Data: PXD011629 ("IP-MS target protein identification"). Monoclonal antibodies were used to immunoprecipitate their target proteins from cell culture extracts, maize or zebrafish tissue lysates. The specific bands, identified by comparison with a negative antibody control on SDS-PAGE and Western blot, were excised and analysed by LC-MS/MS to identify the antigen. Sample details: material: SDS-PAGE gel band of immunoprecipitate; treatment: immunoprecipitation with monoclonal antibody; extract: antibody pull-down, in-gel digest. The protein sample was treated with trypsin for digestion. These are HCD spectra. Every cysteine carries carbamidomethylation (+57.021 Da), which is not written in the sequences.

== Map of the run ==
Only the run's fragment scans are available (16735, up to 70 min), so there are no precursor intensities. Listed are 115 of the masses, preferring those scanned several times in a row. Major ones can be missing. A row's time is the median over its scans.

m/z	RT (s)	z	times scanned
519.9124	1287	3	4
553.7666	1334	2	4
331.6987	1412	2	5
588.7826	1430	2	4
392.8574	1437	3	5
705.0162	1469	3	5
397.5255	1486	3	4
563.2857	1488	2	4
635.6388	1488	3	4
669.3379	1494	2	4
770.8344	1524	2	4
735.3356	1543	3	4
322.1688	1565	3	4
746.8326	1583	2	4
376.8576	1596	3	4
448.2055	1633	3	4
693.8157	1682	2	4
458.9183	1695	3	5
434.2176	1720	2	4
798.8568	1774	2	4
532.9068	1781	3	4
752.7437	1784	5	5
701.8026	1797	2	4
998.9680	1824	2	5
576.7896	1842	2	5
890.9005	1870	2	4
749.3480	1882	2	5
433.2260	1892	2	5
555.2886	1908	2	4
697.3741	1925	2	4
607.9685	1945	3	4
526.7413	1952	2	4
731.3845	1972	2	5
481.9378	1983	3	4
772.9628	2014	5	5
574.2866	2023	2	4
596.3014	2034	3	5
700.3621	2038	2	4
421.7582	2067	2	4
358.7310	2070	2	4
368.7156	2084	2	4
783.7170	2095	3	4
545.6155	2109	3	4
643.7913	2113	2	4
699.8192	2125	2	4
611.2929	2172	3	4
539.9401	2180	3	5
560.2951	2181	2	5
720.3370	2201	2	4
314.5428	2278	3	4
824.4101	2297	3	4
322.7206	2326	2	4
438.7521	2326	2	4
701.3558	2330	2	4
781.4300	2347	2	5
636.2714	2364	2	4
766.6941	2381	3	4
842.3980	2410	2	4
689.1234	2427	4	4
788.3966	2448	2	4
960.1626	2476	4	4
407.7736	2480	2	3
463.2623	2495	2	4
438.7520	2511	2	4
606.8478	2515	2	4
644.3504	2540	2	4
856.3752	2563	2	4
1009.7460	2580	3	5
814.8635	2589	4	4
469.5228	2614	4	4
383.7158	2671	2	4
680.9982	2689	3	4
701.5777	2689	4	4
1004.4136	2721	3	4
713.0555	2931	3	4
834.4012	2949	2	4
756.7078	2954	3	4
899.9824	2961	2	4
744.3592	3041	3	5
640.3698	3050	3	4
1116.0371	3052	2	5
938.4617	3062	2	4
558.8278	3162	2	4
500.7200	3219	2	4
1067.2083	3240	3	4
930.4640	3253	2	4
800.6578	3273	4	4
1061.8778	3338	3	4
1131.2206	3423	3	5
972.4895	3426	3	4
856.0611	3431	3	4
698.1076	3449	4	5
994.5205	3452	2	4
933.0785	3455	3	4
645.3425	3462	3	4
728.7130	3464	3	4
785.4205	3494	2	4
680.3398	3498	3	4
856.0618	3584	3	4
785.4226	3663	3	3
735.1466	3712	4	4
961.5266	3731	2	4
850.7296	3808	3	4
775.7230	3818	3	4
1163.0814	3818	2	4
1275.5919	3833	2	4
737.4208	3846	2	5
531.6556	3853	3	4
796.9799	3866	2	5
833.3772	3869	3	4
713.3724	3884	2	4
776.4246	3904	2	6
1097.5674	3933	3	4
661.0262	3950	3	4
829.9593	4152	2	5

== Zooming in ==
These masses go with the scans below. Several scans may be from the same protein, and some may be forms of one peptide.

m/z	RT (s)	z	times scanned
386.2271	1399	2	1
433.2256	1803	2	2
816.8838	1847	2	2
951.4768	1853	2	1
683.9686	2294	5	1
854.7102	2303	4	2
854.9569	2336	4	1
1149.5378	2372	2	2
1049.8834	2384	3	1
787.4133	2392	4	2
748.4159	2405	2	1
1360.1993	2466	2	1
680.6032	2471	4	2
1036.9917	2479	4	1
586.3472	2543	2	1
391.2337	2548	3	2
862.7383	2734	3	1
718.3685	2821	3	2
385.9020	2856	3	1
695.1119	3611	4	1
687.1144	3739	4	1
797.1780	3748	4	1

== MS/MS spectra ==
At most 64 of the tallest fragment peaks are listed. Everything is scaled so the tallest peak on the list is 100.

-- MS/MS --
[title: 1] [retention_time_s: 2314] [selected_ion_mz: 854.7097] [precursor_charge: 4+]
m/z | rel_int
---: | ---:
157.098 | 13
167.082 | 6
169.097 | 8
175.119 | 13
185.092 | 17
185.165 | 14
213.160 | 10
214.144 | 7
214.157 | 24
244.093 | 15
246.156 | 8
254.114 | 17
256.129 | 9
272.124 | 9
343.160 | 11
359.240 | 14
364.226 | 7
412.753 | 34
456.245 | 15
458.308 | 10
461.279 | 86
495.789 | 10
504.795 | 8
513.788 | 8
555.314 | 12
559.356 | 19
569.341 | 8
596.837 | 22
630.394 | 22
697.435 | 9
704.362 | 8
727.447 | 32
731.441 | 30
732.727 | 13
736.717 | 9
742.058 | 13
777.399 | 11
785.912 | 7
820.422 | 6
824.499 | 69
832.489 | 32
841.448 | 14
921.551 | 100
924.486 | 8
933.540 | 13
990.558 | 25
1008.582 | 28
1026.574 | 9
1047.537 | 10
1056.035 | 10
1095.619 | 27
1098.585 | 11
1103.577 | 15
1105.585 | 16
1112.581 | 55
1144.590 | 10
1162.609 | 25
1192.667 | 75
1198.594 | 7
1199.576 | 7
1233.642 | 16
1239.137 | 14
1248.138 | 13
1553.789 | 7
Assignment: LREGLKNQSPTEAEKPASSSLPSSPPPQLLTR (confidence 99%)
Protein: Nuclear pore complex protein Nup88 (NUP88, Q99567, Homo sapiens)
What each peak is: y8 921.551 | y8^2 461.279 | y11 1192.667 | y7 824.499 | b21^2 1112.581 | y7^2 412.753 | y6 727.447 | y9 1008.582 | y10 1095.619 | y11^2 596.837 | y5 630.394 | int(PSS-H2O) 254.114 | int(SP) 185.092 | b21-H2O^2 1103.577 | b15^2 841.448 | y24^2 1239.137 | b24^2 1248.138 | int(SP-CO) 157.098 | y1 175.119 | b21^3 742.058 | int(PASS) 343.160 | b14^2 777.399 | y9-H2O^2 495.789 | b20^2 1056.035 | b9 1026.574 | int(PAS) 256.129 | int(PSS) 272.124 | b6 697.435 | b5 569.341 | y9^2 504.795 | b9^2 513.788 | b20^3 704.362 | int(PA) 169.097 | b14 1553.789 | y6^2 364.226 | int(SP-H2O) 167.082

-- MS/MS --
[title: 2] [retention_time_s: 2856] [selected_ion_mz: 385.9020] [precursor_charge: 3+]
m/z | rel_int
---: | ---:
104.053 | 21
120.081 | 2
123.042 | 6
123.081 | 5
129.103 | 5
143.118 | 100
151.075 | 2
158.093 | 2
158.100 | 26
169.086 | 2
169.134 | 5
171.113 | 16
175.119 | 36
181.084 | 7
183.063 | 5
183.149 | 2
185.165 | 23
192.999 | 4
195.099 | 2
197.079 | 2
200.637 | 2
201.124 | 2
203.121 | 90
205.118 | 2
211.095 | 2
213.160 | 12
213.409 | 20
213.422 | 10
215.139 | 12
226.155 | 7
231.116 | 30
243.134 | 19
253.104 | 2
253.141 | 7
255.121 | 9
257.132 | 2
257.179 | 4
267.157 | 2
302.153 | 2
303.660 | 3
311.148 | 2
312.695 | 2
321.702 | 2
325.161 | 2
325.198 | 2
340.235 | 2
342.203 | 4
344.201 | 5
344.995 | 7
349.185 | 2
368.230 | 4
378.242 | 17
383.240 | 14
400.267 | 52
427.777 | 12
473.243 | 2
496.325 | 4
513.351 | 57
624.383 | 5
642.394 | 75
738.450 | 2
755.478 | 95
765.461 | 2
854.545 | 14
Assignment: GLMVLELPKR (confidence 99%)
Protein: Nuclear pore complex protein Nup88 (NUP88, Q99567, Homo sapiens)
What each peak is: a2 143.118 | y6 755.478 | int(MV-CO) 203.121 | y5 642.394 | y4 513.351 | y3 400.267 | y1 175.119 | int(MV) 231.116 | int(VL-CO) 185.165 | imm. M 104.053 | int(LE) 243.134 | y6^2 378.242 | b2 171.113 | y7 854.545 | y3-NH3 383.240 | y7^2 427.777 | int(LE-CO) 215.139 | int(VL) 213.160 | int(PK) 226.155 | y5-H2O 624.383 | int(LMV) 344.201 | int(VLE) 342.203 | y4^2 257.179 | y4-NH3 496.325 | y3^2 200.637 | y6-NH3 738.450 | y5-H2O^2 312.695 | int(MVLE) 473.243 | y1-NH3 158.093 | y5^2 321.702 | b3 302.153

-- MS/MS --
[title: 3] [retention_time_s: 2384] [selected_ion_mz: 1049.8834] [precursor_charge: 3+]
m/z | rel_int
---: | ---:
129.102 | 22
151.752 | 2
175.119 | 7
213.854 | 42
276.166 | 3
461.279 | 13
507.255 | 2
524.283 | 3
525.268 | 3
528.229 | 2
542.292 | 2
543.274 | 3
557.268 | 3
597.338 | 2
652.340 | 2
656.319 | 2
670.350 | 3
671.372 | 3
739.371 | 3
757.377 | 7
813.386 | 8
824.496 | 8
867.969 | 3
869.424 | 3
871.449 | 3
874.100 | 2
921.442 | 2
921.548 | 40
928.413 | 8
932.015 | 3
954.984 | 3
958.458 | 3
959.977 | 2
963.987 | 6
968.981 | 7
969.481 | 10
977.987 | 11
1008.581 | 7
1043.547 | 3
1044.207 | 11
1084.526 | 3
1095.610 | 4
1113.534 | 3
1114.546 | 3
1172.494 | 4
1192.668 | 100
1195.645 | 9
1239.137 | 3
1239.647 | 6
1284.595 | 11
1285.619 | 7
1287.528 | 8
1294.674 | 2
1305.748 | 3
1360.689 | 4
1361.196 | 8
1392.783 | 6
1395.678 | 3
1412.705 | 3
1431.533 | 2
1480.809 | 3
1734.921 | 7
Assignment: EGLKNQSPTEAEKPASSSLPSSPPPQLLTR as its M+1 isotope (confidence 99%)
Protein: Nuclear pore complex protein Nup88 (NUP88, Q99567, Homo sapiens)
What each peak is: y11 1192.668 | y8 921.548 | y8^2 461.279 | b19^2 977.987 | b12 1284.595 | b19-NH3^2 969.481 | y23^2 1195.645 | y7 824.496 | b7 757.377 | y1 175.119 | y9 1008.581 | y17 1734.921 | b19-H2O^2 968.981 | y24^2 iso1 1239.647 | y13 1392.783 | y10 1095.610 | b10 1084.526 | y17^2 867.969 | b13 1412.705 | int(PASSSL) 543.274 | b7-H2O 739.371 | y2 276.166 | prec-H2O^3 1043.547 | b6 670.350 | b17-NH3^2 869.424 | y18^2 932.015 | b5-NH3 525.268 | y24^2 1239.137 | b5-H2O 524.283 | b22^2 1113.534 | y12 1305.748 | b13-NH3 1395.678 | b5 542.292 | b18^2 921.442 | y25-NH3^2 1294.674 | int(PTEAEK) 656.319 | int(PTEAE) 528.229 | b6-H2O 652.340

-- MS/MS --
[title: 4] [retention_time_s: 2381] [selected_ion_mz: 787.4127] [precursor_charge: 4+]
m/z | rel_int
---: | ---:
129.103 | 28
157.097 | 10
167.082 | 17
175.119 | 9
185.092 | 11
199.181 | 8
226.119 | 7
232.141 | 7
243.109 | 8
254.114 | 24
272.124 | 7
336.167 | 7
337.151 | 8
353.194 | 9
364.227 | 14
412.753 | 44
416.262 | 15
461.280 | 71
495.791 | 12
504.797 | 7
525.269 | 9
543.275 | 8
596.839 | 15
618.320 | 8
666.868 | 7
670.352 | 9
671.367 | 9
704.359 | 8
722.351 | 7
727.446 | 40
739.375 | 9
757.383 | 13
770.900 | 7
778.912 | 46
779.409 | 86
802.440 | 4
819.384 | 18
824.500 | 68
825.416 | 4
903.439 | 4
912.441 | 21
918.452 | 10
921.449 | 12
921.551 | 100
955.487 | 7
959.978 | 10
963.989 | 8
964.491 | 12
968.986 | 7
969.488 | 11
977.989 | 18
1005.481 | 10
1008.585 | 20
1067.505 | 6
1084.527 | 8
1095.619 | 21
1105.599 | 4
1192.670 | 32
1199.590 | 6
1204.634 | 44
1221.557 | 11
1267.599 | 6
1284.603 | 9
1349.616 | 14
Against scan 1, this peptide measures about 269.19 Da lighter. Recurring here: that scan's y7^2, y8, y8^2, y9, y9^2, y10, y11 and y11^2. Shifted by that mass, divided by the ion's charge: scan 1's b9 to 757.383 (b7 here), b14 to 1284.603 (b12 here), b20^2 to 921.449 (b18^2 here), b21^2 to 977.989 (b19^2 here).
Assignment: EGLKNQSPTEAEKPASSSLPSSPPPQLLTR (confidence 90%)
Protein: Nuclear pore complex protein Nup88 (NUP88, Q99567, Homo sapiens)
What each peak is: y8 921.551 | y8^2 461.280 | y7 824.500 | y7^2 412.753 | y6 727.446 | y11 1192.670 | int(PSS-H2O) 254.114 | y10 1095.619 | b18-H2O^2 912.441 | y9 1008.585 | b19^2 977.989 | int(SP-H2O) 167.082 | y11^2 596.839 | y6^2 364.227 | b7 757.383 | b18^2 921.449 | y9-H2O^2 495.791 | int(SP) 185.092 | b19-H2O^2 iso1 969.488 | int(SP-CO) 157.097 | b5-NH3 525.269 | b6 670.352 | y1 175.119 | b12 1284.603 | b7-H2O 739.375 | b10 1084.527 | int(PASSSL) 543.275 | int(NQ) 243.109 | int(PQ) 226.119 | b9 955.487 | b19-H2O^2 968.986 | int(PSS) 272.124 | y9^2 504.797 | b10-NH3 1067.505 | b16-H2O^2 825.416
Another precursor seems to contribute: ILGADTSVDLEETGR, charge 2, m/z 788.40; its peaks: y2 232.141 | y6 704.359 | y7 819.384 | y8 918.452 | y9 1005.481 | y11 1221.557 | y13 1349.616

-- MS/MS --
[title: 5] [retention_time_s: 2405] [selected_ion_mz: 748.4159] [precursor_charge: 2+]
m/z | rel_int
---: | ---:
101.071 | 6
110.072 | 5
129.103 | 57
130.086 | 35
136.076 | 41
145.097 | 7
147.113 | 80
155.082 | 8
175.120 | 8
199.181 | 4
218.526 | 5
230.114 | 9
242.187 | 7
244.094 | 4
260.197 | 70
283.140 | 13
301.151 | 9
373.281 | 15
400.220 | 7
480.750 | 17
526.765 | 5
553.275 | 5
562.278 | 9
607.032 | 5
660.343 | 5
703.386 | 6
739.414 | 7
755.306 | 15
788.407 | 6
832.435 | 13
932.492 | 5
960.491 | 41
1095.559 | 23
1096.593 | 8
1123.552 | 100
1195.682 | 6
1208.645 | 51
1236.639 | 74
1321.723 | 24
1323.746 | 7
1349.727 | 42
Assignment: ATQVFREQYILK (confidence 99%)
Protein: Nuclear pore complex protein Nup88 (NUP88, Q99567, Homo sapiens)
What each peak is: b9 1123.552 | y1 147.113 | b10 1236.639 | y2 260.197 | y1-H2O 129.103 | a10 1208.645 | b11 1349.727 | imm. Y 136.076 | b8 960.491 | y1-NH3 130.086 | a11 1321.723 | a9 1095.559 | b8^2 480.750 | y3 373.281 | b7 832.435 | b3-H2O 283.140 | b9^2 562.278 | b3 301.151 | int(TQ) 230.114 | b2-H2O 155.082 | y10 1323.746 | b4 400.220 | y2-H2O 242.187 | prec-H2O^2 739.414 | a2 145.097 | imm. Q 101.071 | y9 1195.682 | b6 703.386 | a8 932.492 | b9-H2O^2 553.275

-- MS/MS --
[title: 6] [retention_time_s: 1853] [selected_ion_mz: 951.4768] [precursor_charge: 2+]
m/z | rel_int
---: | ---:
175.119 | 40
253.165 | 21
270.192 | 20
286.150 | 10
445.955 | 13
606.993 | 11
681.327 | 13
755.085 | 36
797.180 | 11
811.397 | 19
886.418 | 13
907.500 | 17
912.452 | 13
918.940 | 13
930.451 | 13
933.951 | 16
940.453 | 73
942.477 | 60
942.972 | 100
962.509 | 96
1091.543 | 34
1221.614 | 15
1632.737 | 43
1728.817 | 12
Assignment: LRGPSGGGEEPALSQYQR (confidence 90%)
Protein: Nuclear pore complex protein Nup88 (NUP88, Q99567, Homo sapiens)
What each peak is: prec-NH3^2 942.972 | y8 962.509 | b10 940.453 | prec-H2O^2 942.477 | y16 1632.737 | y1 175.119 | y9 1091.543 | b2-NH3 253.165 | b2 270.192 | b9 811.397 | b13 1221.614 | a10 912.452 | y5 681.327 | y17-NH3^2 886.418 | y2-NH3 286.150

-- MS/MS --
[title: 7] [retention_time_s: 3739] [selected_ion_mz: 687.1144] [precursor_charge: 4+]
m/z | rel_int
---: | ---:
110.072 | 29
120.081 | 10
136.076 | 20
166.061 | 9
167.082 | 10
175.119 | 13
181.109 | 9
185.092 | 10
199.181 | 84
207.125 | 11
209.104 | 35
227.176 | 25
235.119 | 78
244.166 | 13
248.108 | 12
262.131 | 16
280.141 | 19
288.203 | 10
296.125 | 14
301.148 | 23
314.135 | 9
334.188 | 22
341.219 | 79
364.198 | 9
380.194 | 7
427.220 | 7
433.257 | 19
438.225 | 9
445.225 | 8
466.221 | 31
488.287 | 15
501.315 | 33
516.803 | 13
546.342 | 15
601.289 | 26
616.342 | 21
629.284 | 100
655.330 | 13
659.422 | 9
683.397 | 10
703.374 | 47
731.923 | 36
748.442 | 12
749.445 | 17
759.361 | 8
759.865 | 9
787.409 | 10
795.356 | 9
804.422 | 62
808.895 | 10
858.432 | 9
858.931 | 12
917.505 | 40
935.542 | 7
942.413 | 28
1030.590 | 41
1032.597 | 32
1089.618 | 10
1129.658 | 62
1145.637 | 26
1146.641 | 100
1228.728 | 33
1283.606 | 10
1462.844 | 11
Assignment: HAAWYPSEILDPHVVLLTSDNVIR (confidence 99%)
Protein: Nuclear pore complex protein Nup88 (NUP88, Q99567, Homo sapiens)
What each peak is: b5 629.284 | int(IL-CO) 199.181 | int(PH) 235.119 | y10 1129.658 | y7 804.422 | y6 703.374 | y9 1030.590 | y8 917.505 | y13^2 731.923 | b2 209.104 | y4 501.315 | y11 1228.728 | b4 466.221 | imm. H 110.072 | b8 942.413 | a5 601.289 | int(IL) 227.176 | int(PHV) 334.188 | y5 616.342 | imm. Y 136.076 | b3 280.141 | int(PHVV) 433.257 | b3-H2O 262.131 | y13^3 488.287 | int(PHVVL) 546.342 | int(PSE-H2O) 296.125 | y1 175.119 | int(PSEILD) 655.330 | b15^2 iso1 858.931 | y13 1462.844 | int(PH-CO) 207.125 | y2 288.203 | int(PS-H2O) 167.082 | b14^2 808.895 | y12^2 683.397 | int(PS) 185.092 | b11 1283.606 | b15^2 858.432 | b13^2 iso1 759.865 | b7-H2O 795.356 | int(PHVVLL) 659.422 | a2 181.109 | a4 438.225 | int(PSE) 314.135 | b13^2 759.361 | int(PSEI) 427.220

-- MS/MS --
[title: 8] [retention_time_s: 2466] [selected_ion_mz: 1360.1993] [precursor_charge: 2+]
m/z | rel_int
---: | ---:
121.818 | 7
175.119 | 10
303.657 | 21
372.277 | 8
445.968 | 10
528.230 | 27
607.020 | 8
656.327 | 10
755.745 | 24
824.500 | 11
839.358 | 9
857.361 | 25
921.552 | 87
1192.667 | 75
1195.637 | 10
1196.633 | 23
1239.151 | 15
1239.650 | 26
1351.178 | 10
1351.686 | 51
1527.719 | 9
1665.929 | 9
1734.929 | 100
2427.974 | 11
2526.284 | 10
Against scan 4, the neutral mass is about 427.24 Da lighter. The peaks in common include scan 4's y1, y7, y8 and y11. Moved by the same mass: scan 4's b12 to 857.361 (b8 here).
Assignment: NQSPTEAEKPASSSLPSSPPPQLLTR (confidence 90%)
Protein: Nuclear pore complex protein Nup88 (NUP88, Q99567, Homo sapiens)
What each peak is: y17 1734.929 | y8 921.552 | y11 1192.667 | prec-NH3^2 1351.686 | int(PTEAE) 528.230 | y24^2 iso1 1239.650 | b8 857.361 | y24^2 1239.151 | y7 824.500 | prec-H2O^2 1351.178 | int(PTEAEK) 656.327 | y1 175.119 | y23^2 1195.637 | b8-H2O 839.358 | b15 1527.719

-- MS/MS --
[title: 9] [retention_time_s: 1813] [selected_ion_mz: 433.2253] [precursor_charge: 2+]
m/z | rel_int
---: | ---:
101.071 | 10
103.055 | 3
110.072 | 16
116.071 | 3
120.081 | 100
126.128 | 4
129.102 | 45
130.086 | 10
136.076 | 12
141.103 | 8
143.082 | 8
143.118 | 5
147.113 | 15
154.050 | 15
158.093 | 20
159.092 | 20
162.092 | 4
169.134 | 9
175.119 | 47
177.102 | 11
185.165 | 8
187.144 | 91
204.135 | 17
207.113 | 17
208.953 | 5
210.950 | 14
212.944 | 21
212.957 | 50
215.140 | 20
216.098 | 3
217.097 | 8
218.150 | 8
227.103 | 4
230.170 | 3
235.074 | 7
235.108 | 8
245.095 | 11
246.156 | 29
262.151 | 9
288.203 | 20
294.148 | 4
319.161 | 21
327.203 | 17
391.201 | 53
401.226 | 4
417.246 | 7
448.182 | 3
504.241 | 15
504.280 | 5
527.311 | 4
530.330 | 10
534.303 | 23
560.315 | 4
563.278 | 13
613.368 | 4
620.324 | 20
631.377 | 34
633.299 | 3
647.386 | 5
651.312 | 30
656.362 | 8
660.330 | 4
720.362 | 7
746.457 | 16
Assignment: TLFGQN(+0.98)GK (confidence 99%)
Protein: Nuclear pore complex protein Nup88 (NUP88, Q99567, Homo sapiens)
What each peak is: imm. F 120.081 | a2 187.144 | y1-H2O 129.102 | y6 651.312 | y3 319.161 | b2 215.140 | y2 204.135 | y5 504.241 | y1 147.113 | y1-NH3 130.086 | imm. Q 101.071 | int(FGQN(+0.98)) 448.182

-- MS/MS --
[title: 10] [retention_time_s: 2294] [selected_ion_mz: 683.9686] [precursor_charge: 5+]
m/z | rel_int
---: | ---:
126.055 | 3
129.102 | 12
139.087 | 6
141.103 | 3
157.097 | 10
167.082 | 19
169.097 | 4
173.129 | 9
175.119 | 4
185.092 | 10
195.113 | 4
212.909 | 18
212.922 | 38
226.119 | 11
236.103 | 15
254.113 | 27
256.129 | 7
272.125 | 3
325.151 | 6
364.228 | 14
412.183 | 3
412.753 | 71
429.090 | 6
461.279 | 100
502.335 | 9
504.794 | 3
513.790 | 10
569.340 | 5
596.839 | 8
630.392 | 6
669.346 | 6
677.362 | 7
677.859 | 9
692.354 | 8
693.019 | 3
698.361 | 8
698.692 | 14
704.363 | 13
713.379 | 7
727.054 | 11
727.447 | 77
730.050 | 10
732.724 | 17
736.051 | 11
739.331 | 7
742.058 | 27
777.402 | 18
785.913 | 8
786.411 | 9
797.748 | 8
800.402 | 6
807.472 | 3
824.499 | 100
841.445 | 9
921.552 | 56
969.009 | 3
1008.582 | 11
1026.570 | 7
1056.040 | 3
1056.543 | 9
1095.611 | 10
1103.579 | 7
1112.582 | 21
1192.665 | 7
The same neutral mass as scan 1, at another charge and at about the same time. The peaks in common include scan 1's y7^2, y8, y8^2, y9, y9^2, y10, y11 and y11^2.
Assignment: LREGLKNQSPTEAEKPASSSLPSSPPPQLLTR (confidence 99%)
Protein: Nuclear pore complex protein Nup88 (NUP88, Q99567, Homo sapiens)
What each peak is: y8^2 461.279 | y7 824.499 | y6 727.447 | y7^2 412.753 | y8 921.552 | b21^3 742.058 | int(PSS-H2O) 254.113 | b21^2 1112.582 | int(SP-H2O) 167.082 | b14^2 777.402 | y6^2 364.228 | b20^3 704.363 | y9 1008.582 | int(PQ) 226.119 | b9^2 513.790 | int(SP-CO) 157.097 | int(SP) 185.092 | y10 1095.611 | y4 502.335 | b15^2 841.445 | b12^2 iso1 677.859 | y11^2 596.839 | b9 1026.570 | b12^2 677.362 | y11 1192.665 | int(PAS) 256.129 | b21-H2O^2 1103.579 | y5 630.392 | b5 569.340 | y1 175.119 | int(PA) 169.097 | int(PP) 195.113 | y7-NH3 807.472 | y9^2 504.794 | b20^2 1056.040 | int(PA-CO) 141.103 | int(PSS) 272.125 | b18^2 969.009

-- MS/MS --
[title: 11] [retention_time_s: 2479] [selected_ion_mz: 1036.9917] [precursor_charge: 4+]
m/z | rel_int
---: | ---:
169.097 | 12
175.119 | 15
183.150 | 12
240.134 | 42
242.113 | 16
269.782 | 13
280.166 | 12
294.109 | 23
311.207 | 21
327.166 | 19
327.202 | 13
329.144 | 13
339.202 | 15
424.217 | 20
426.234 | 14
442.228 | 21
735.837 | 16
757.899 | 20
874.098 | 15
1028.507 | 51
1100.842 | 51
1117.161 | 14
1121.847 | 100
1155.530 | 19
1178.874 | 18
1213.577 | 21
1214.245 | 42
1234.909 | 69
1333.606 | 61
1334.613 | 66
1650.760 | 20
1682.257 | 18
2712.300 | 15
Assignment: no peptide assigned

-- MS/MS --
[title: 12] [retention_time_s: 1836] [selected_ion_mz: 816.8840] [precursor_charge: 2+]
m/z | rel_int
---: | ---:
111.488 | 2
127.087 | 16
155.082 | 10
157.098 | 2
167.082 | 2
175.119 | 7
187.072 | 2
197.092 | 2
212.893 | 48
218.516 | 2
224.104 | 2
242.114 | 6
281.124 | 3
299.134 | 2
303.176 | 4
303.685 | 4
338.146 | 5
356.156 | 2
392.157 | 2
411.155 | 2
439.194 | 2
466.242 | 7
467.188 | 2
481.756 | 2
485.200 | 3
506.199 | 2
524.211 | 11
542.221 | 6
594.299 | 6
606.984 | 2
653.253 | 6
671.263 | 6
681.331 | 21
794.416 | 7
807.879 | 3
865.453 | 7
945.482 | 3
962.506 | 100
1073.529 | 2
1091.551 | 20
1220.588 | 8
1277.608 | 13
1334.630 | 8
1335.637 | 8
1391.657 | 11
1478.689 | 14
Compared with scan 6, the neutral mass is about 269.19 Da lighter. Shared peaks include that scan's y1, y5, y8 and y9. Moved by the same mass: scan 6's b9 to 542.221 (b7 here), b10 to 671.263 (b8 here).
Assignment: GPSGGGEEPALSQYQR (confidence 99%)
Protein: Nuclear pore complex protein Nup88 (NUP88, Q99567, Homo sapiens)
What each peak is: y8 962.506 | y5 681.331 | y9 1091.551 | a2 127.087 | y14 1478.689 | y11 1277.608 | y13 1391.657 | b7-H2O 524.211 | b2 155.082 | y10 1220.588 | y12 iso1 1335.637 | y12 1334.630 | y3 466.242 | y1 175.119 | y7 865.453 | y6 794.416 | b8 671.263 | y4 594.299 | b8-H2O 653.253 | b3 242.114 | b7 542.221 | b5-H2O 338.146 | y2 303.176 | prec-H2O^2 807.879 | b4-H2O 281.124 | int(PSGGGE) 485.200 | y8-NH3 945.482 | b5 356.156 | int(GE) 187.072 | b3-H2O 224.104 | y8^2 481.756 | b4 299.134 | y9-H2O 1073.529

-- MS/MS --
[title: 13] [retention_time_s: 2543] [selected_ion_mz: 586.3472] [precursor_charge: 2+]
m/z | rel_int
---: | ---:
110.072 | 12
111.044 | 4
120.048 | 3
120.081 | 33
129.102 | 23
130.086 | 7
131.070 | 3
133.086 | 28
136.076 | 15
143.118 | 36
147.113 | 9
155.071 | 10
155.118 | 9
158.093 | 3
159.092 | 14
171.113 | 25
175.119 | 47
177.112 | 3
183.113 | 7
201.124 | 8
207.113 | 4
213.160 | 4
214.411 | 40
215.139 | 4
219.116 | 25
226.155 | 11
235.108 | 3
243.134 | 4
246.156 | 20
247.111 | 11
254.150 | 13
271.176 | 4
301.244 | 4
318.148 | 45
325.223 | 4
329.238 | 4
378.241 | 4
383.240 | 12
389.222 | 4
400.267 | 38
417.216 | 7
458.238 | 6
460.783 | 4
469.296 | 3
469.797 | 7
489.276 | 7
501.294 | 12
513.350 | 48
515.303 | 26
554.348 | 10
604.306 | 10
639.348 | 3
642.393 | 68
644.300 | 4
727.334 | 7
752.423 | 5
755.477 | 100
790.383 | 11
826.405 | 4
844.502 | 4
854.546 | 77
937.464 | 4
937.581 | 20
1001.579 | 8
Against scan 2, the neutral mass is about 16.00 Da heavier. The peaks in common include scan 2's b2, y1, y3, y4, y5, y6, y6^2 and y7. Moved by the same mass: scan 2's b3 to 318.148.
Assignment: GLM(+15.99)VLELPKR (confidence 99%)
Protein: Nuclear pore complex protein Nup88 (NUP88, Q99567, Homo sapiens)
What each peak is: y6 755.477 | y7 854.546 | y5 642.393 | y4 513.350 | y1 175.119 | b3 318.148 | y3 400.267 | a2 143.118 | int(M(+15.99)V-CO) 219.116 | b2 171.113 | y8-CH4SO 937.581 | b3-CH4SO 254.150 | y3-NH3 383.240 | y8^2 501.294 | int(PK) 226.155 | int(M(+15.99)V) 247.111 | prec-CH4SO^2 554.348 | y8 1001.579 | b4 417.216 | int(LE-CO) 215.139 | a4 389.222 | int(LE) 243.134 | y6^2 378.241 | int(VL) 213.160 | y8-CH4SO^2 469.296 | y1-NH3 158.093

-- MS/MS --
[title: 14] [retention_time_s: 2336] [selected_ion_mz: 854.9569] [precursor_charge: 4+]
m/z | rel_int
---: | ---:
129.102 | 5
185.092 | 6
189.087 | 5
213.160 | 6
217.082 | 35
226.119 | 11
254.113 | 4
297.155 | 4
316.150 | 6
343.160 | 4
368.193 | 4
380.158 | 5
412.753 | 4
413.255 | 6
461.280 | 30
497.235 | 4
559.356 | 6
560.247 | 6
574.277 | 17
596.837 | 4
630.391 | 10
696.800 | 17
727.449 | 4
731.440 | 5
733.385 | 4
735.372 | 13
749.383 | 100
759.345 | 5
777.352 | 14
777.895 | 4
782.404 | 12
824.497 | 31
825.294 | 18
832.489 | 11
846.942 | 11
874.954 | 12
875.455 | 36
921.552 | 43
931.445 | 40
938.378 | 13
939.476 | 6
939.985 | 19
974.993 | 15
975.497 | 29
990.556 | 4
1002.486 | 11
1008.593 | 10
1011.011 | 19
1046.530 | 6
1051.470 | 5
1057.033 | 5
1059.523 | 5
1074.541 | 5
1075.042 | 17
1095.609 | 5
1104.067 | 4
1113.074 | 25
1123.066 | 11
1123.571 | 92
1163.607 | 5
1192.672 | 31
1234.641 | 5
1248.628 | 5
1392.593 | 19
Compared with scan 1, this peptide measures about 0.99 Da heavier. Shared peaks include scan 1's y7, y7^2, y8, y8^2, y9, y10, y11 and y11^2. Shifted by that mass, divided by the ion's charge: scan 1's b14^2 to 777.895, b21^2 to 1113.074, b24^2 to 1248.628.
Assignment: LREGLKN(+0.98)QSPTEAEKPASSSLPSSPPPQLLTR (confidence 70%) or LREGLKNQ(+0.98)SPTEAEKPASSSLPSSPPPQLLTR (confidence 5%)
The fragments leave the site open.
Protein: Nuclear pore complex protein Nup88 (NUP88, Q99567, Homo sapiens), if the peptide is right
What each peak is, assuming the first: y8 921.552 | y7 824.497 | y11 1192.672 | y8^2 461.280 | b21^2 1113.074 | y5 630.391 | y9 1008.593 | y10 1095.609 | b24^2 1248.628 | int(PASS) 343.160 | y9-H2O 990.556 | y6 727.449 | y11^2 596.837 | y7^2 412.753 | b21-H2O^2 1104.067 | b14^2 777.895

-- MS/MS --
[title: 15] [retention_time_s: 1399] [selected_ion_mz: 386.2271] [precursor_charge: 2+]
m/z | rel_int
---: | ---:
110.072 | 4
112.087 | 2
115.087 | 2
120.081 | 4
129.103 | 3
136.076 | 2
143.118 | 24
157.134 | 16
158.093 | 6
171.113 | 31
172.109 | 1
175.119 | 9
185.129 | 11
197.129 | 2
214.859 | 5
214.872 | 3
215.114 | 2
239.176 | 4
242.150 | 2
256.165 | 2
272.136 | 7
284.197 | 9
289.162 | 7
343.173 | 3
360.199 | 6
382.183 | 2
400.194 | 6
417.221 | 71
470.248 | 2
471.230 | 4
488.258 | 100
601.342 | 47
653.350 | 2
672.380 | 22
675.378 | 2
Assignment: GLIAAGGGR (confidence 75%) or GLIAGAGGR (confidence 20%)
Two adjacent residues could be the other way round.
Protein: BRCA1-associated RING domain protein 1 (LOC100273997, B4FYI5, Zea mays), if the peptide is right
What each peak is, assuming the first: y6 488.258 | y5 417.221 | y7 601.342 | b2 171.113 | a2 143.118 | int(IA-CO) 157.134 | int(IA) 185.129 | b3 284.197 | y1 175.119 | y3-NH3 272.136 | y3 289.162 | y1-NH3 158.093 | y5-NH3 400.194 | y6-NH3 471.230 | y2-NH3 215.114 | imm. R-NH3 112.087 | int(IAA) 256.165

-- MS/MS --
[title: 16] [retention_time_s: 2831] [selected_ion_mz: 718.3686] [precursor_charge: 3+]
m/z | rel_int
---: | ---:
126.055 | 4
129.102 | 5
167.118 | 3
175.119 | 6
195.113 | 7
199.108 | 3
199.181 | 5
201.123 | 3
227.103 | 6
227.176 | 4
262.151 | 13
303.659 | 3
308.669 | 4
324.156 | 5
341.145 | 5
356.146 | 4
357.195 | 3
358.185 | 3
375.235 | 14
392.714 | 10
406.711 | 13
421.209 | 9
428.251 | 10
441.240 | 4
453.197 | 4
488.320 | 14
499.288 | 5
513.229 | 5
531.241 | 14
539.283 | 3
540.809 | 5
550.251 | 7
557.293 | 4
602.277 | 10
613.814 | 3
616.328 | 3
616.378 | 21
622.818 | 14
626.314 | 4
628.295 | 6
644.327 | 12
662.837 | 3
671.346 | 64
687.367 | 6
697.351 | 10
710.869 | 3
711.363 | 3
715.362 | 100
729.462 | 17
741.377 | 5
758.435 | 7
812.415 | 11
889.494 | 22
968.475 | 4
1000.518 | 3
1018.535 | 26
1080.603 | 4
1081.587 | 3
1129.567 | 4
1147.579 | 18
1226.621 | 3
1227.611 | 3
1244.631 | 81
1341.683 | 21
Assignment: ASEKDIAPPPEECLQLLSR (confidence 99%)
Protein: Nuclear pore complex protein Nup88 (NUP88, Q99567, Homo sapiens)
What each peak is: b7 715.362 | y10 1244.631 | y11^2 671.346 | y8 1018.535 | y7 889.494 | y5 616.378 | y11 1341.683 | y9 1147.579 | y6 729.462 | y10^2 622.818 | b5 531.241 | y3 375.235 | y4 488.320 | b8^2 406.711 | y2 262.151 | b6 644.327 | b8 812.415 | int(KDIA) 428.251 | b7-H2O 697.351 | int(PPPE) 421.209 | int(PPPEE) 550.251 | int(PP) 195.113 | y1 175.119 | a7 687.367 | int(PE) 227.103 | int(LL-CO) 199.181 | int(PPE) 324.156 | b5-H2O 513.229 | y9-H2O 1129.567 | int(LL) 227.176 | int(PEE) 356.146 | b6-H2O 626.314 | int(PPEE) 453.197 | y8-H2O 1000.518 | int(PE-CO) 199.108 | y10-H2O^2 613.814 | int(LS) 201.123 | y10-NH3 1227.611 | y12-NH3^2 711.363 | y11-NH3^2 662.837 | int(PP-CO) 167.118 | y10-H2O 1226.621 | b7^2 358.185 | a6 616.328 | y12-H2O^2 710.869

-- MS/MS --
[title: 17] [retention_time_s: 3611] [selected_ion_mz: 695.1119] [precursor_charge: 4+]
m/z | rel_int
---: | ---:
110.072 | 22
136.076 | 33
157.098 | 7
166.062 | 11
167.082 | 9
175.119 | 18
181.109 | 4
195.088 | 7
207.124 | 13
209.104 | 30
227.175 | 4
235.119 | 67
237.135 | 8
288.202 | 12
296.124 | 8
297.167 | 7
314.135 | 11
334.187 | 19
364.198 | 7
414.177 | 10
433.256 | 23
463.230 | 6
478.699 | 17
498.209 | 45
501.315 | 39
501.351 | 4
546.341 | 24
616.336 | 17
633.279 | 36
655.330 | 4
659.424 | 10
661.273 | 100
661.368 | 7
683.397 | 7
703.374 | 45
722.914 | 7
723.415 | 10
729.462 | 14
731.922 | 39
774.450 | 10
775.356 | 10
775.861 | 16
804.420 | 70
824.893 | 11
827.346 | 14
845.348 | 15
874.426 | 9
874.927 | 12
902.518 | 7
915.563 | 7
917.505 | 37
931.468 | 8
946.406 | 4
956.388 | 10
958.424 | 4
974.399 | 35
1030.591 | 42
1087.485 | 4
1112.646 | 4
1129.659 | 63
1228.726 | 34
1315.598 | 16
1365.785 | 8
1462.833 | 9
Relative to scan 7, this peptide measures about 31.99 Da heavier. The peaks in common include that scan's y7, y8, y9, y10, y11, y12^2, y13 and y13^2. Shifted by that mass, divided by the ion's charge: scan 7's b4 to 498.209, b5 to 661.273, b8 to 974.399, b11 to 1315.598, b13^2 to 775.356.
Assignment: HAAW(+31.99)YPSEILDPHVVLLTSDNVIR (confidence 85%)
Protein: Nuclear pore complex protein Nup88 (NUP88, Q99567, Homo sapiens)
What each peak is: b5 661.273 | y7 804.420 | int(PH) 235.119 | y10 1129.659 | y6 703.374 | b4 498.209 | y9 1030.591 | y13^2 731.922 | y4 501.315 | y8 917.505 | a5 633.279 | b8 974.399 | y11 1228.726 | imm. Y 136.076 | b2 209.104 | int(PHVVL) 546.341 | int(PHVV) 433.256 | imm. H 110.072 | int(PHV) 334.187 | y1 175.119 | y5 616.336 | b8-H2O^2 478.699 | b13^2 iso1 775.861 | b11 1315.598 | b7-H2O 827.346 | int(PH-CO) 207.124 | y2 288.202 | b15^2 iso1 874.927 | b14^2 824.893 | int(PSE) 314.135 | b13^2 775.356 | y13-NH3^2 723.415 | b8-H2O 956.388 | b7-H2O^2 414.177 | int(PHVVLL) 659.424 | y13 1462.833 | b15^2 874.426 | int(PSE-H2O) 296.124 | y12 1365.785 | int(HV) 237.135 | y12^2 683.397 | y16^2 902.518 | y13-H2O^2 722.914 | int(LDPH) 463.230 | a2 181.109 | a8 946.406 | int(IL) 227.175 | b9 1087.485 | int(PSEILD) 655.330

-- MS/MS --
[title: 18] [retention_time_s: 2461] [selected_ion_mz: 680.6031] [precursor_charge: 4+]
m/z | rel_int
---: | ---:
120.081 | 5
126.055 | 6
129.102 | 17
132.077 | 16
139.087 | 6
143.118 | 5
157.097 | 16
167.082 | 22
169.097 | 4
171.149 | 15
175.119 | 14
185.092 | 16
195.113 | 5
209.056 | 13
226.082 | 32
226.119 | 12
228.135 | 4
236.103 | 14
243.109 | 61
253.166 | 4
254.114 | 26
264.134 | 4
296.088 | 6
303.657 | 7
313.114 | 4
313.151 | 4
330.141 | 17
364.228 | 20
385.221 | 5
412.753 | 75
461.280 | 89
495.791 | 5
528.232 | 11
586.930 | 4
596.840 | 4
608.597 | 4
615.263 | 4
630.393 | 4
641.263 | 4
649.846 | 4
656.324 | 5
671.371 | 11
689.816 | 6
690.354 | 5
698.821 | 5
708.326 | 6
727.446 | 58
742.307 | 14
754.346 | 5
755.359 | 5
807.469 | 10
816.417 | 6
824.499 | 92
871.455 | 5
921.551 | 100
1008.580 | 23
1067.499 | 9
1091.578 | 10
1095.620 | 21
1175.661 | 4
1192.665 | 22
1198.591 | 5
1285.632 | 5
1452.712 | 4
Same neutral mass as scan 8, in a different charge state and at about the same time. The peaks in common include scan 8's y1, y7, y8 and y11.
Assignment: NQSPTEAEKPASSSLPSSPPPQLLTR (confidence 90%)
Protein: Nuclear pore complex protein Nup88 (NUP88, Q99567, Homo sapiens)
What each peak is: y8 921.551 | y7 824.499 | y8^2 461.280 | y7^2 412.753 | b2 243.109 | y6 727.446 | b2-NH3 226.082 | y9 1008.580 | y11 1192.665 | int(SP-H2O) 167.082 | y10 1095.620 | y6^2 364.228 | b3 330.141 | int(SP) 185.092 | int(SP-CO) 157.097 | y1 175.119 | int(PQ) 226.119 | int(PTEAE) 528.232 | y7-NH3 807.469 | y9-H2O^2 495.791 | int(PTEAEK) 656.324 | b15-H2O^2 755.359 | int(PP) 195.113 | b14-H2O^2 698.821 | int(PA) 169.097 | int(QSP) 313.151 | b3-NH3 313.114 | y5 630.393 | y11^2 596.840

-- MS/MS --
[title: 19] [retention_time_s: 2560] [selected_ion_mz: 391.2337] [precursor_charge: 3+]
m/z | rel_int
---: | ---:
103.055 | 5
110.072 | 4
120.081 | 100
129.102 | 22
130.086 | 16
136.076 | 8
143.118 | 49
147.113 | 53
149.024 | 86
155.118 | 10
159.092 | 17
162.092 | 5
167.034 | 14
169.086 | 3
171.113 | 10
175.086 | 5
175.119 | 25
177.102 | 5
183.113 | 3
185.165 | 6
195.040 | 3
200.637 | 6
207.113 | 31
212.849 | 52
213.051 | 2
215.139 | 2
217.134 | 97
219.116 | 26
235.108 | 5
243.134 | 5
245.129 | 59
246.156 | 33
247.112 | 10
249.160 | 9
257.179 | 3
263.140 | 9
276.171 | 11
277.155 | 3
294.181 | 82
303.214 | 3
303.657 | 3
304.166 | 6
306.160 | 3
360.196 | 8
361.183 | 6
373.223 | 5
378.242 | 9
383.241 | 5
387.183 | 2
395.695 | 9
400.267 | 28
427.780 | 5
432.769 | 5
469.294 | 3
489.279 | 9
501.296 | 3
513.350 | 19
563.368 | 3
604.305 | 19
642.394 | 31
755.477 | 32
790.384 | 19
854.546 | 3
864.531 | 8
The same neutral mass as scan 13, at another charge and at about the same time. Shared peaks include that scan's y1, y3, y4, y5, y6, y6^2, y7 and y8^2.
Assignment: GLM(+15.99)VLELPKR (confidence 99%)
Protein: Nuclear pore complex protein Nup88 (NUP88, Q99567, Homo sapiens)
What each peak is: a2 143.118 | y6 755.477 | y5 642.394 | y3 400.267 | y1 175.119 | y4 513.350 | b2 171.113 | y6^2 378.242 | int(LM(+15.99)V) 360.196 | y3^2 200.637 | y3-NH3 383.241 | y7^2 427.780 | y2 303.214 | y4^2 257.179 | y8-CH4SO^2 469.294 | y7 854.546 | y8^2 501.296
Another precursor seems to contribute: FSFWDKDAR, charge 3, m/z 391.19; its peaks: b2 235.108 | y2 246.156 | y3 361.183 | y4 489.279 | y5 604.305 | y6 790.384

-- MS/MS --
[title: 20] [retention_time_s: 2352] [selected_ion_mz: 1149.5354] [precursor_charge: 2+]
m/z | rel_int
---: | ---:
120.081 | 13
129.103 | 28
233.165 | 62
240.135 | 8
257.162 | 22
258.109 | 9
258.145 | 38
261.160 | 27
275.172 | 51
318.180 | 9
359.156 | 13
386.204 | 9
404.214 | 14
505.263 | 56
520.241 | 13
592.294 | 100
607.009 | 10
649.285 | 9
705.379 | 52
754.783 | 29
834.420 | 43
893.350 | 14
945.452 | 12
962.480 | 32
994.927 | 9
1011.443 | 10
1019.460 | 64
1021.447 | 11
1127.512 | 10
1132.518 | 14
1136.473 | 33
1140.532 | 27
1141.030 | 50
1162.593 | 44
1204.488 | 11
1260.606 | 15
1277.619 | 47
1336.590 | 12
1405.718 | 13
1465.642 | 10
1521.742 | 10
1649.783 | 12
Assignment: FLGSDEEDKDSLQELSTEQK (confidence 99%)
Protein: Nuclear pore complex protein Nup88 (NUP88, Q99567, Homo sapiens)
What each peak is: y5 592.294 | y18^2 1019.460 | a2 233.165 | y4 505.263 | y6 705.379 | y2 275.172 | prec-NH3^2 1141.030 | y11 1277.619 | y10 1162.593 | y7 834.420 | y2-NH3 258.145 | b10 1136.473 | y8 962.480 | y1-H2O 129.103 | prec-H2O^2 1140.532 | b2 261.160 | y2-H2O 257.162 | y11-NH3 1260.606 | b8 893.350 | y3 404.214 | imm. F 120.081 | int(DKD) 359.156 | b5 520.241 | y12 1405.718 | y14 1649.783 | b12 1336.590 | y8-NH3 945.452 | b9 1021.447 | y3-H2O 386.204 | b3 318.180 | b6 649.285 | int(QE) 258.109

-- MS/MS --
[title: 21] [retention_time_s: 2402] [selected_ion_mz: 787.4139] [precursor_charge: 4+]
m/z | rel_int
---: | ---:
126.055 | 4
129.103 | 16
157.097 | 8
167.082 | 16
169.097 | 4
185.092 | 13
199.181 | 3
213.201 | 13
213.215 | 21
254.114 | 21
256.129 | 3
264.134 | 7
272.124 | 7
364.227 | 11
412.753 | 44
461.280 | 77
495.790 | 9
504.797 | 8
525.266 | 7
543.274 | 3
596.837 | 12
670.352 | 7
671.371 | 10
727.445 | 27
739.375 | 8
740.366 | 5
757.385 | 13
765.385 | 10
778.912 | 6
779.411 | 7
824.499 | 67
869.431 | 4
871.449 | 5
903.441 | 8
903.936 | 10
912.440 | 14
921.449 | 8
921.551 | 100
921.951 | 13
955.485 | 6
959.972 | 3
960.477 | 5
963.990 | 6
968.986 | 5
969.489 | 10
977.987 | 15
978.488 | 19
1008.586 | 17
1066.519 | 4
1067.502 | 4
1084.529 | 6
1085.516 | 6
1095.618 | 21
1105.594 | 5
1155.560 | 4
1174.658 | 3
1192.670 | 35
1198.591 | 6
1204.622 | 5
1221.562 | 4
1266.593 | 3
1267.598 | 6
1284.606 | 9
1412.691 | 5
The same precursor as scan 4 and at about the same time. Shared peaks include that scan's y7^2, y8, y8^2, y9, y9^2, y10, y11 and y11^2.
Assignment: EGLKNQSPTEAEKPASSSLPSSPPPQLLTR (confidence 90%)
Protein: Nuclear pore complex protein Nup88 (NUP88, Q99567, Homo sapiens)
What each peak is: y8 921.551 | y8^2 461.280 | y7 824.499 | y7^2 412.753 | y11 1192.670 | y6 727.445 | int(PSS-H2O) 254.114 | y10 1095.618 | b19^2 iso1 978.488 | y9 1008.586 | int(SP-H2O) 167.082 | b19^2 977.987 | b18-H2O^2 912.440 | int(SP) 185.092 | b7 757.385 | b18^2 iso1 921.951 | y11^2 596.837 | y6^2 364.227 | b19-H2O^2 iso1 969.489 | b12 1284.606 | y9-H2O^2 495.790 | b18^2 921.449 | int(SP-CO) 157.097 | y9^2 504.797 | b7-H2O 739.375 | b5-NH3 525.266 | int(PSS) 272.124 | b6 670.352 | b9 955.485 | b10 1084.529 | b13 1412.691 | b19-H2O^2 968.986 | b10-NH3 1067.502 | b11 1155.560 | int(PA) 169.097 | b10-H2O 1066.519 | y11-H2O 1174.658 | int(PASSSL) 543.274 | int(PAS) 256.129 | b12-H2O 1266.593

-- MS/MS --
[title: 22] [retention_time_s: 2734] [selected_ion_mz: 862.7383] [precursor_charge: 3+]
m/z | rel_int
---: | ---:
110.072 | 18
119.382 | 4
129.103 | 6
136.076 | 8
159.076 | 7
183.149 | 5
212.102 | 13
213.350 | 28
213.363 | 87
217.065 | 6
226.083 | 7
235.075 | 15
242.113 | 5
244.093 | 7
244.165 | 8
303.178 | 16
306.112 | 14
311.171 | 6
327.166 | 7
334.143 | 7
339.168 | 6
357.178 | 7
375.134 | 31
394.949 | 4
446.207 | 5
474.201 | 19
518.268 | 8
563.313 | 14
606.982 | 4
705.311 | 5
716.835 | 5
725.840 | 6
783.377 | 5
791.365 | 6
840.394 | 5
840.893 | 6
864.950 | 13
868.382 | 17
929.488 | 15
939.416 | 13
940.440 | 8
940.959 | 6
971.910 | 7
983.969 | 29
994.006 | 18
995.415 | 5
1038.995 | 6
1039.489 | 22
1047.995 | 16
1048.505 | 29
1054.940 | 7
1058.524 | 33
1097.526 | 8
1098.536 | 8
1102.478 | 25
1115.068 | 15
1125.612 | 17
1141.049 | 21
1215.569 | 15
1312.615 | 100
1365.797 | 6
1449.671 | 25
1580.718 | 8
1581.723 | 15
Assignment: SAM(+15.99)SVQSSLVMHPIYAYGSEEQR (confidence 99%)
Protein: Glutaryl-CoA dehydrogenase, mitochondrial (GCDH, Q92947, Homo sapiens)
What each peak is: y11 1312.615 | b4-H2O 375.134 | y17^2 983.969 | y18^2 iso1 1048.505 | y12 1449.671 | y9 1102.478 | y18-NH3^2 1039.489 | y20^2 1141.049 | b5-H2O 474.201 | imm. H 110.072 | y7 868.382 | y2 303.178 | y18^2 1047.995 | int(M(+15.99)S) 235.075 | y10 1215.569 | b3 306.112 | y8 939.416 | y19^2 1097.526 | y16^2 940.440 | y13 1580.718 | imm. Y 136.076 | b2 159.076 | int(M(+15.99)SV) 334.143 | int(M(+15.99)S-H2O) 217.065 | y14^2 iso1 840.893 | y18-H2O^2 1038.995 | b3-CH4SO 242.113 | y12-NH3^2 716.835 | y6 705.311 | y14^2 840.394

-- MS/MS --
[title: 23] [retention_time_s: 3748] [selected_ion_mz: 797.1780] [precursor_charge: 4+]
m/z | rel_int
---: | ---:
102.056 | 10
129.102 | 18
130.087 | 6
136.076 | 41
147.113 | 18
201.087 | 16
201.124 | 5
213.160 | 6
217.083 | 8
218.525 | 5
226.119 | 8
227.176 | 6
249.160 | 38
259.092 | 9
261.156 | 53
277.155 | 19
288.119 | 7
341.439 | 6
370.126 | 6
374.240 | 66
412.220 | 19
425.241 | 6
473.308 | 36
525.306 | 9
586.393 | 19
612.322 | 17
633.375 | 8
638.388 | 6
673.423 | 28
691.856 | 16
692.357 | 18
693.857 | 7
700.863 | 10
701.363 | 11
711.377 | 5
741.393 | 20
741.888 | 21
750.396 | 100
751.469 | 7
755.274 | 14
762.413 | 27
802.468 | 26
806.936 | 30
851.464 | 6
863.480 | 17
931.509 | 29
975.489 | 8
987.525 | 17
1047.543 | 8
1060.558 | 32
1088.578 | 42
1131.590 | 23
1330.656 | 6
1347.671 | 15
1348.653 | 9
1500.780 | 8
Assignment: IYSLREPQTPTNVIILSEAEEESLVLNK (confidence 99%)
Protein: Nuclear pore complex protein Nup88 (NUP88, Q99567, Homo sapiens)
What each peak is: b13^2 750.396 | y3 374.240 | y2 261.156 | b9 1088.578 | imm. Y 136.076 | a2 249.160 | y4 473.308 | y9 1060.558 | b14^2 806.936 | y8 931.509 | y6 673.423 | b6 762.413 | y7 802.468 | y10 1131.590 | b13-NH3^2 741.888 | b13-H2O^2 741.393 | int(PTNV) 412.220 | b2 277.155 | y5 586.393 | b12-H2O^2 iso1 692.357 | y1-H2O 129.102 | y1 147.113 | b15^2 863.480 | b8 987.525 | int(EA) 201.087 | b12-H2O^2 691.856 | y12 1347.671 | b12^2 iso1 701.363 | imm. E 102.056 | b12^2 700.863 | int(PTNVI) 525.306 | int(EE) 259.092 | int(SE) 217.083 | int(PQ) 226.119 | b5 633.375 | int(SEA) 288.119 | int(PTNVII) 638.388 | y1-NH3 130.087 | int(II) 227.176 | int(VI) 213.160 | int(SL) 201.124

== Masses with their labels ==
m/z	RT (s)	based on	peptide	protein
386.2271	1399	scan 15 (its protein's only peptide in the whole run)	GLIAAGGGR (uncertain)	BRCA1-associated RING domain protein 1 (B4FYI5), if the peptide is right (rests on one peptide)
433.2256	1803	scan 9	TLFGQN(+0.98)GK	NUP88
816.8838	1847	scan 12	GPSGGGEEPALSQYQR	NUP88
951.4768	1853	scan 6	LRGPSGGGEEPALSQYQR	NUP88
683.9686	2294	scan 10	LREGLKNQSPTEAEKPASSSLPSSPPPQLLTR	NUP88
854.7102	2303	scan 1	LREGLKNQSPTEAEKPASSSLPSSPPPQLLTR	NUP88
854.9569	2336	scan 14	LREGLKN(+0.98)QSPTEAEKPASSSLPSSPPPQLLTR (uncertain)	NUP88, if the peptide is right
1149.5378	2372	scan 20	FLGSDEEDKDSLQELSTEQK	NUP88
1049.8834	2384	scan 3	EGLKNQSPTEAEKPASSSLPSSPPPQLLTR as its M+1 isotope	NUP88
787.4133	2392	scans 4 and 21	EGLKNQSPTEAEKPASSSLPSSPPPQLLTR	NUP88
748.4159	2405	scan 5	ATQVFREQYILK	NUP88
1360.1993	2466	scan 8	NQSPTEAEKPASSSLPSSPPPQLLTR	NUP88
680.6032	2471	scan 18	NQSPTEAEKPASSSLPSSPPPQLLTR	NUP88
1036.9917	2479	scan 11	unlabelled	-
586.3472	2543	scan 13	GLM(+15.99)VLELPKR	NUP88
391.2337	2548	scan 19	GLM(+15.99)VLELPKR	NUP88
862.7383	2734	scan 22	SAM(+15.99)SVQSSLVMHPIYAYGSEEQR	GCDH
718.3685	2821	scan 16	ASEKDIAPPPEECLQLLSR	NUP88
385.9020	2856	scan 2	GLMVLELPKR	NUP88
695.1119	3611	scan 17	HAAW(+31.99)YPSEILDPHVVLLTSDNVIR	NUP88
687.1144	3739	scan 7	HAAWYPSEILDPHVVLLTSDNVIR	NUP88
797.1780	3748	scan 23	IYSLREPQTPTNVIILSEAEEESLVLNK	NUP88

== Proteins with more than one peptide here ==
- Scans 1, 2, 3, 4, 5, 6, 7, 8, 9, 10, 12, 13, 16, 17, 18, 19, 20, 21 and 23: 12 peptides of Nuclear pore complex protein Nup88 (NUP88, Q99567, Homo sapiens). These scans cover residues 27-58, 83-100, 130-139, 175-226, 252-259, 427-446 and 549-579 of its 741 residues. Scan 14 may belong here too.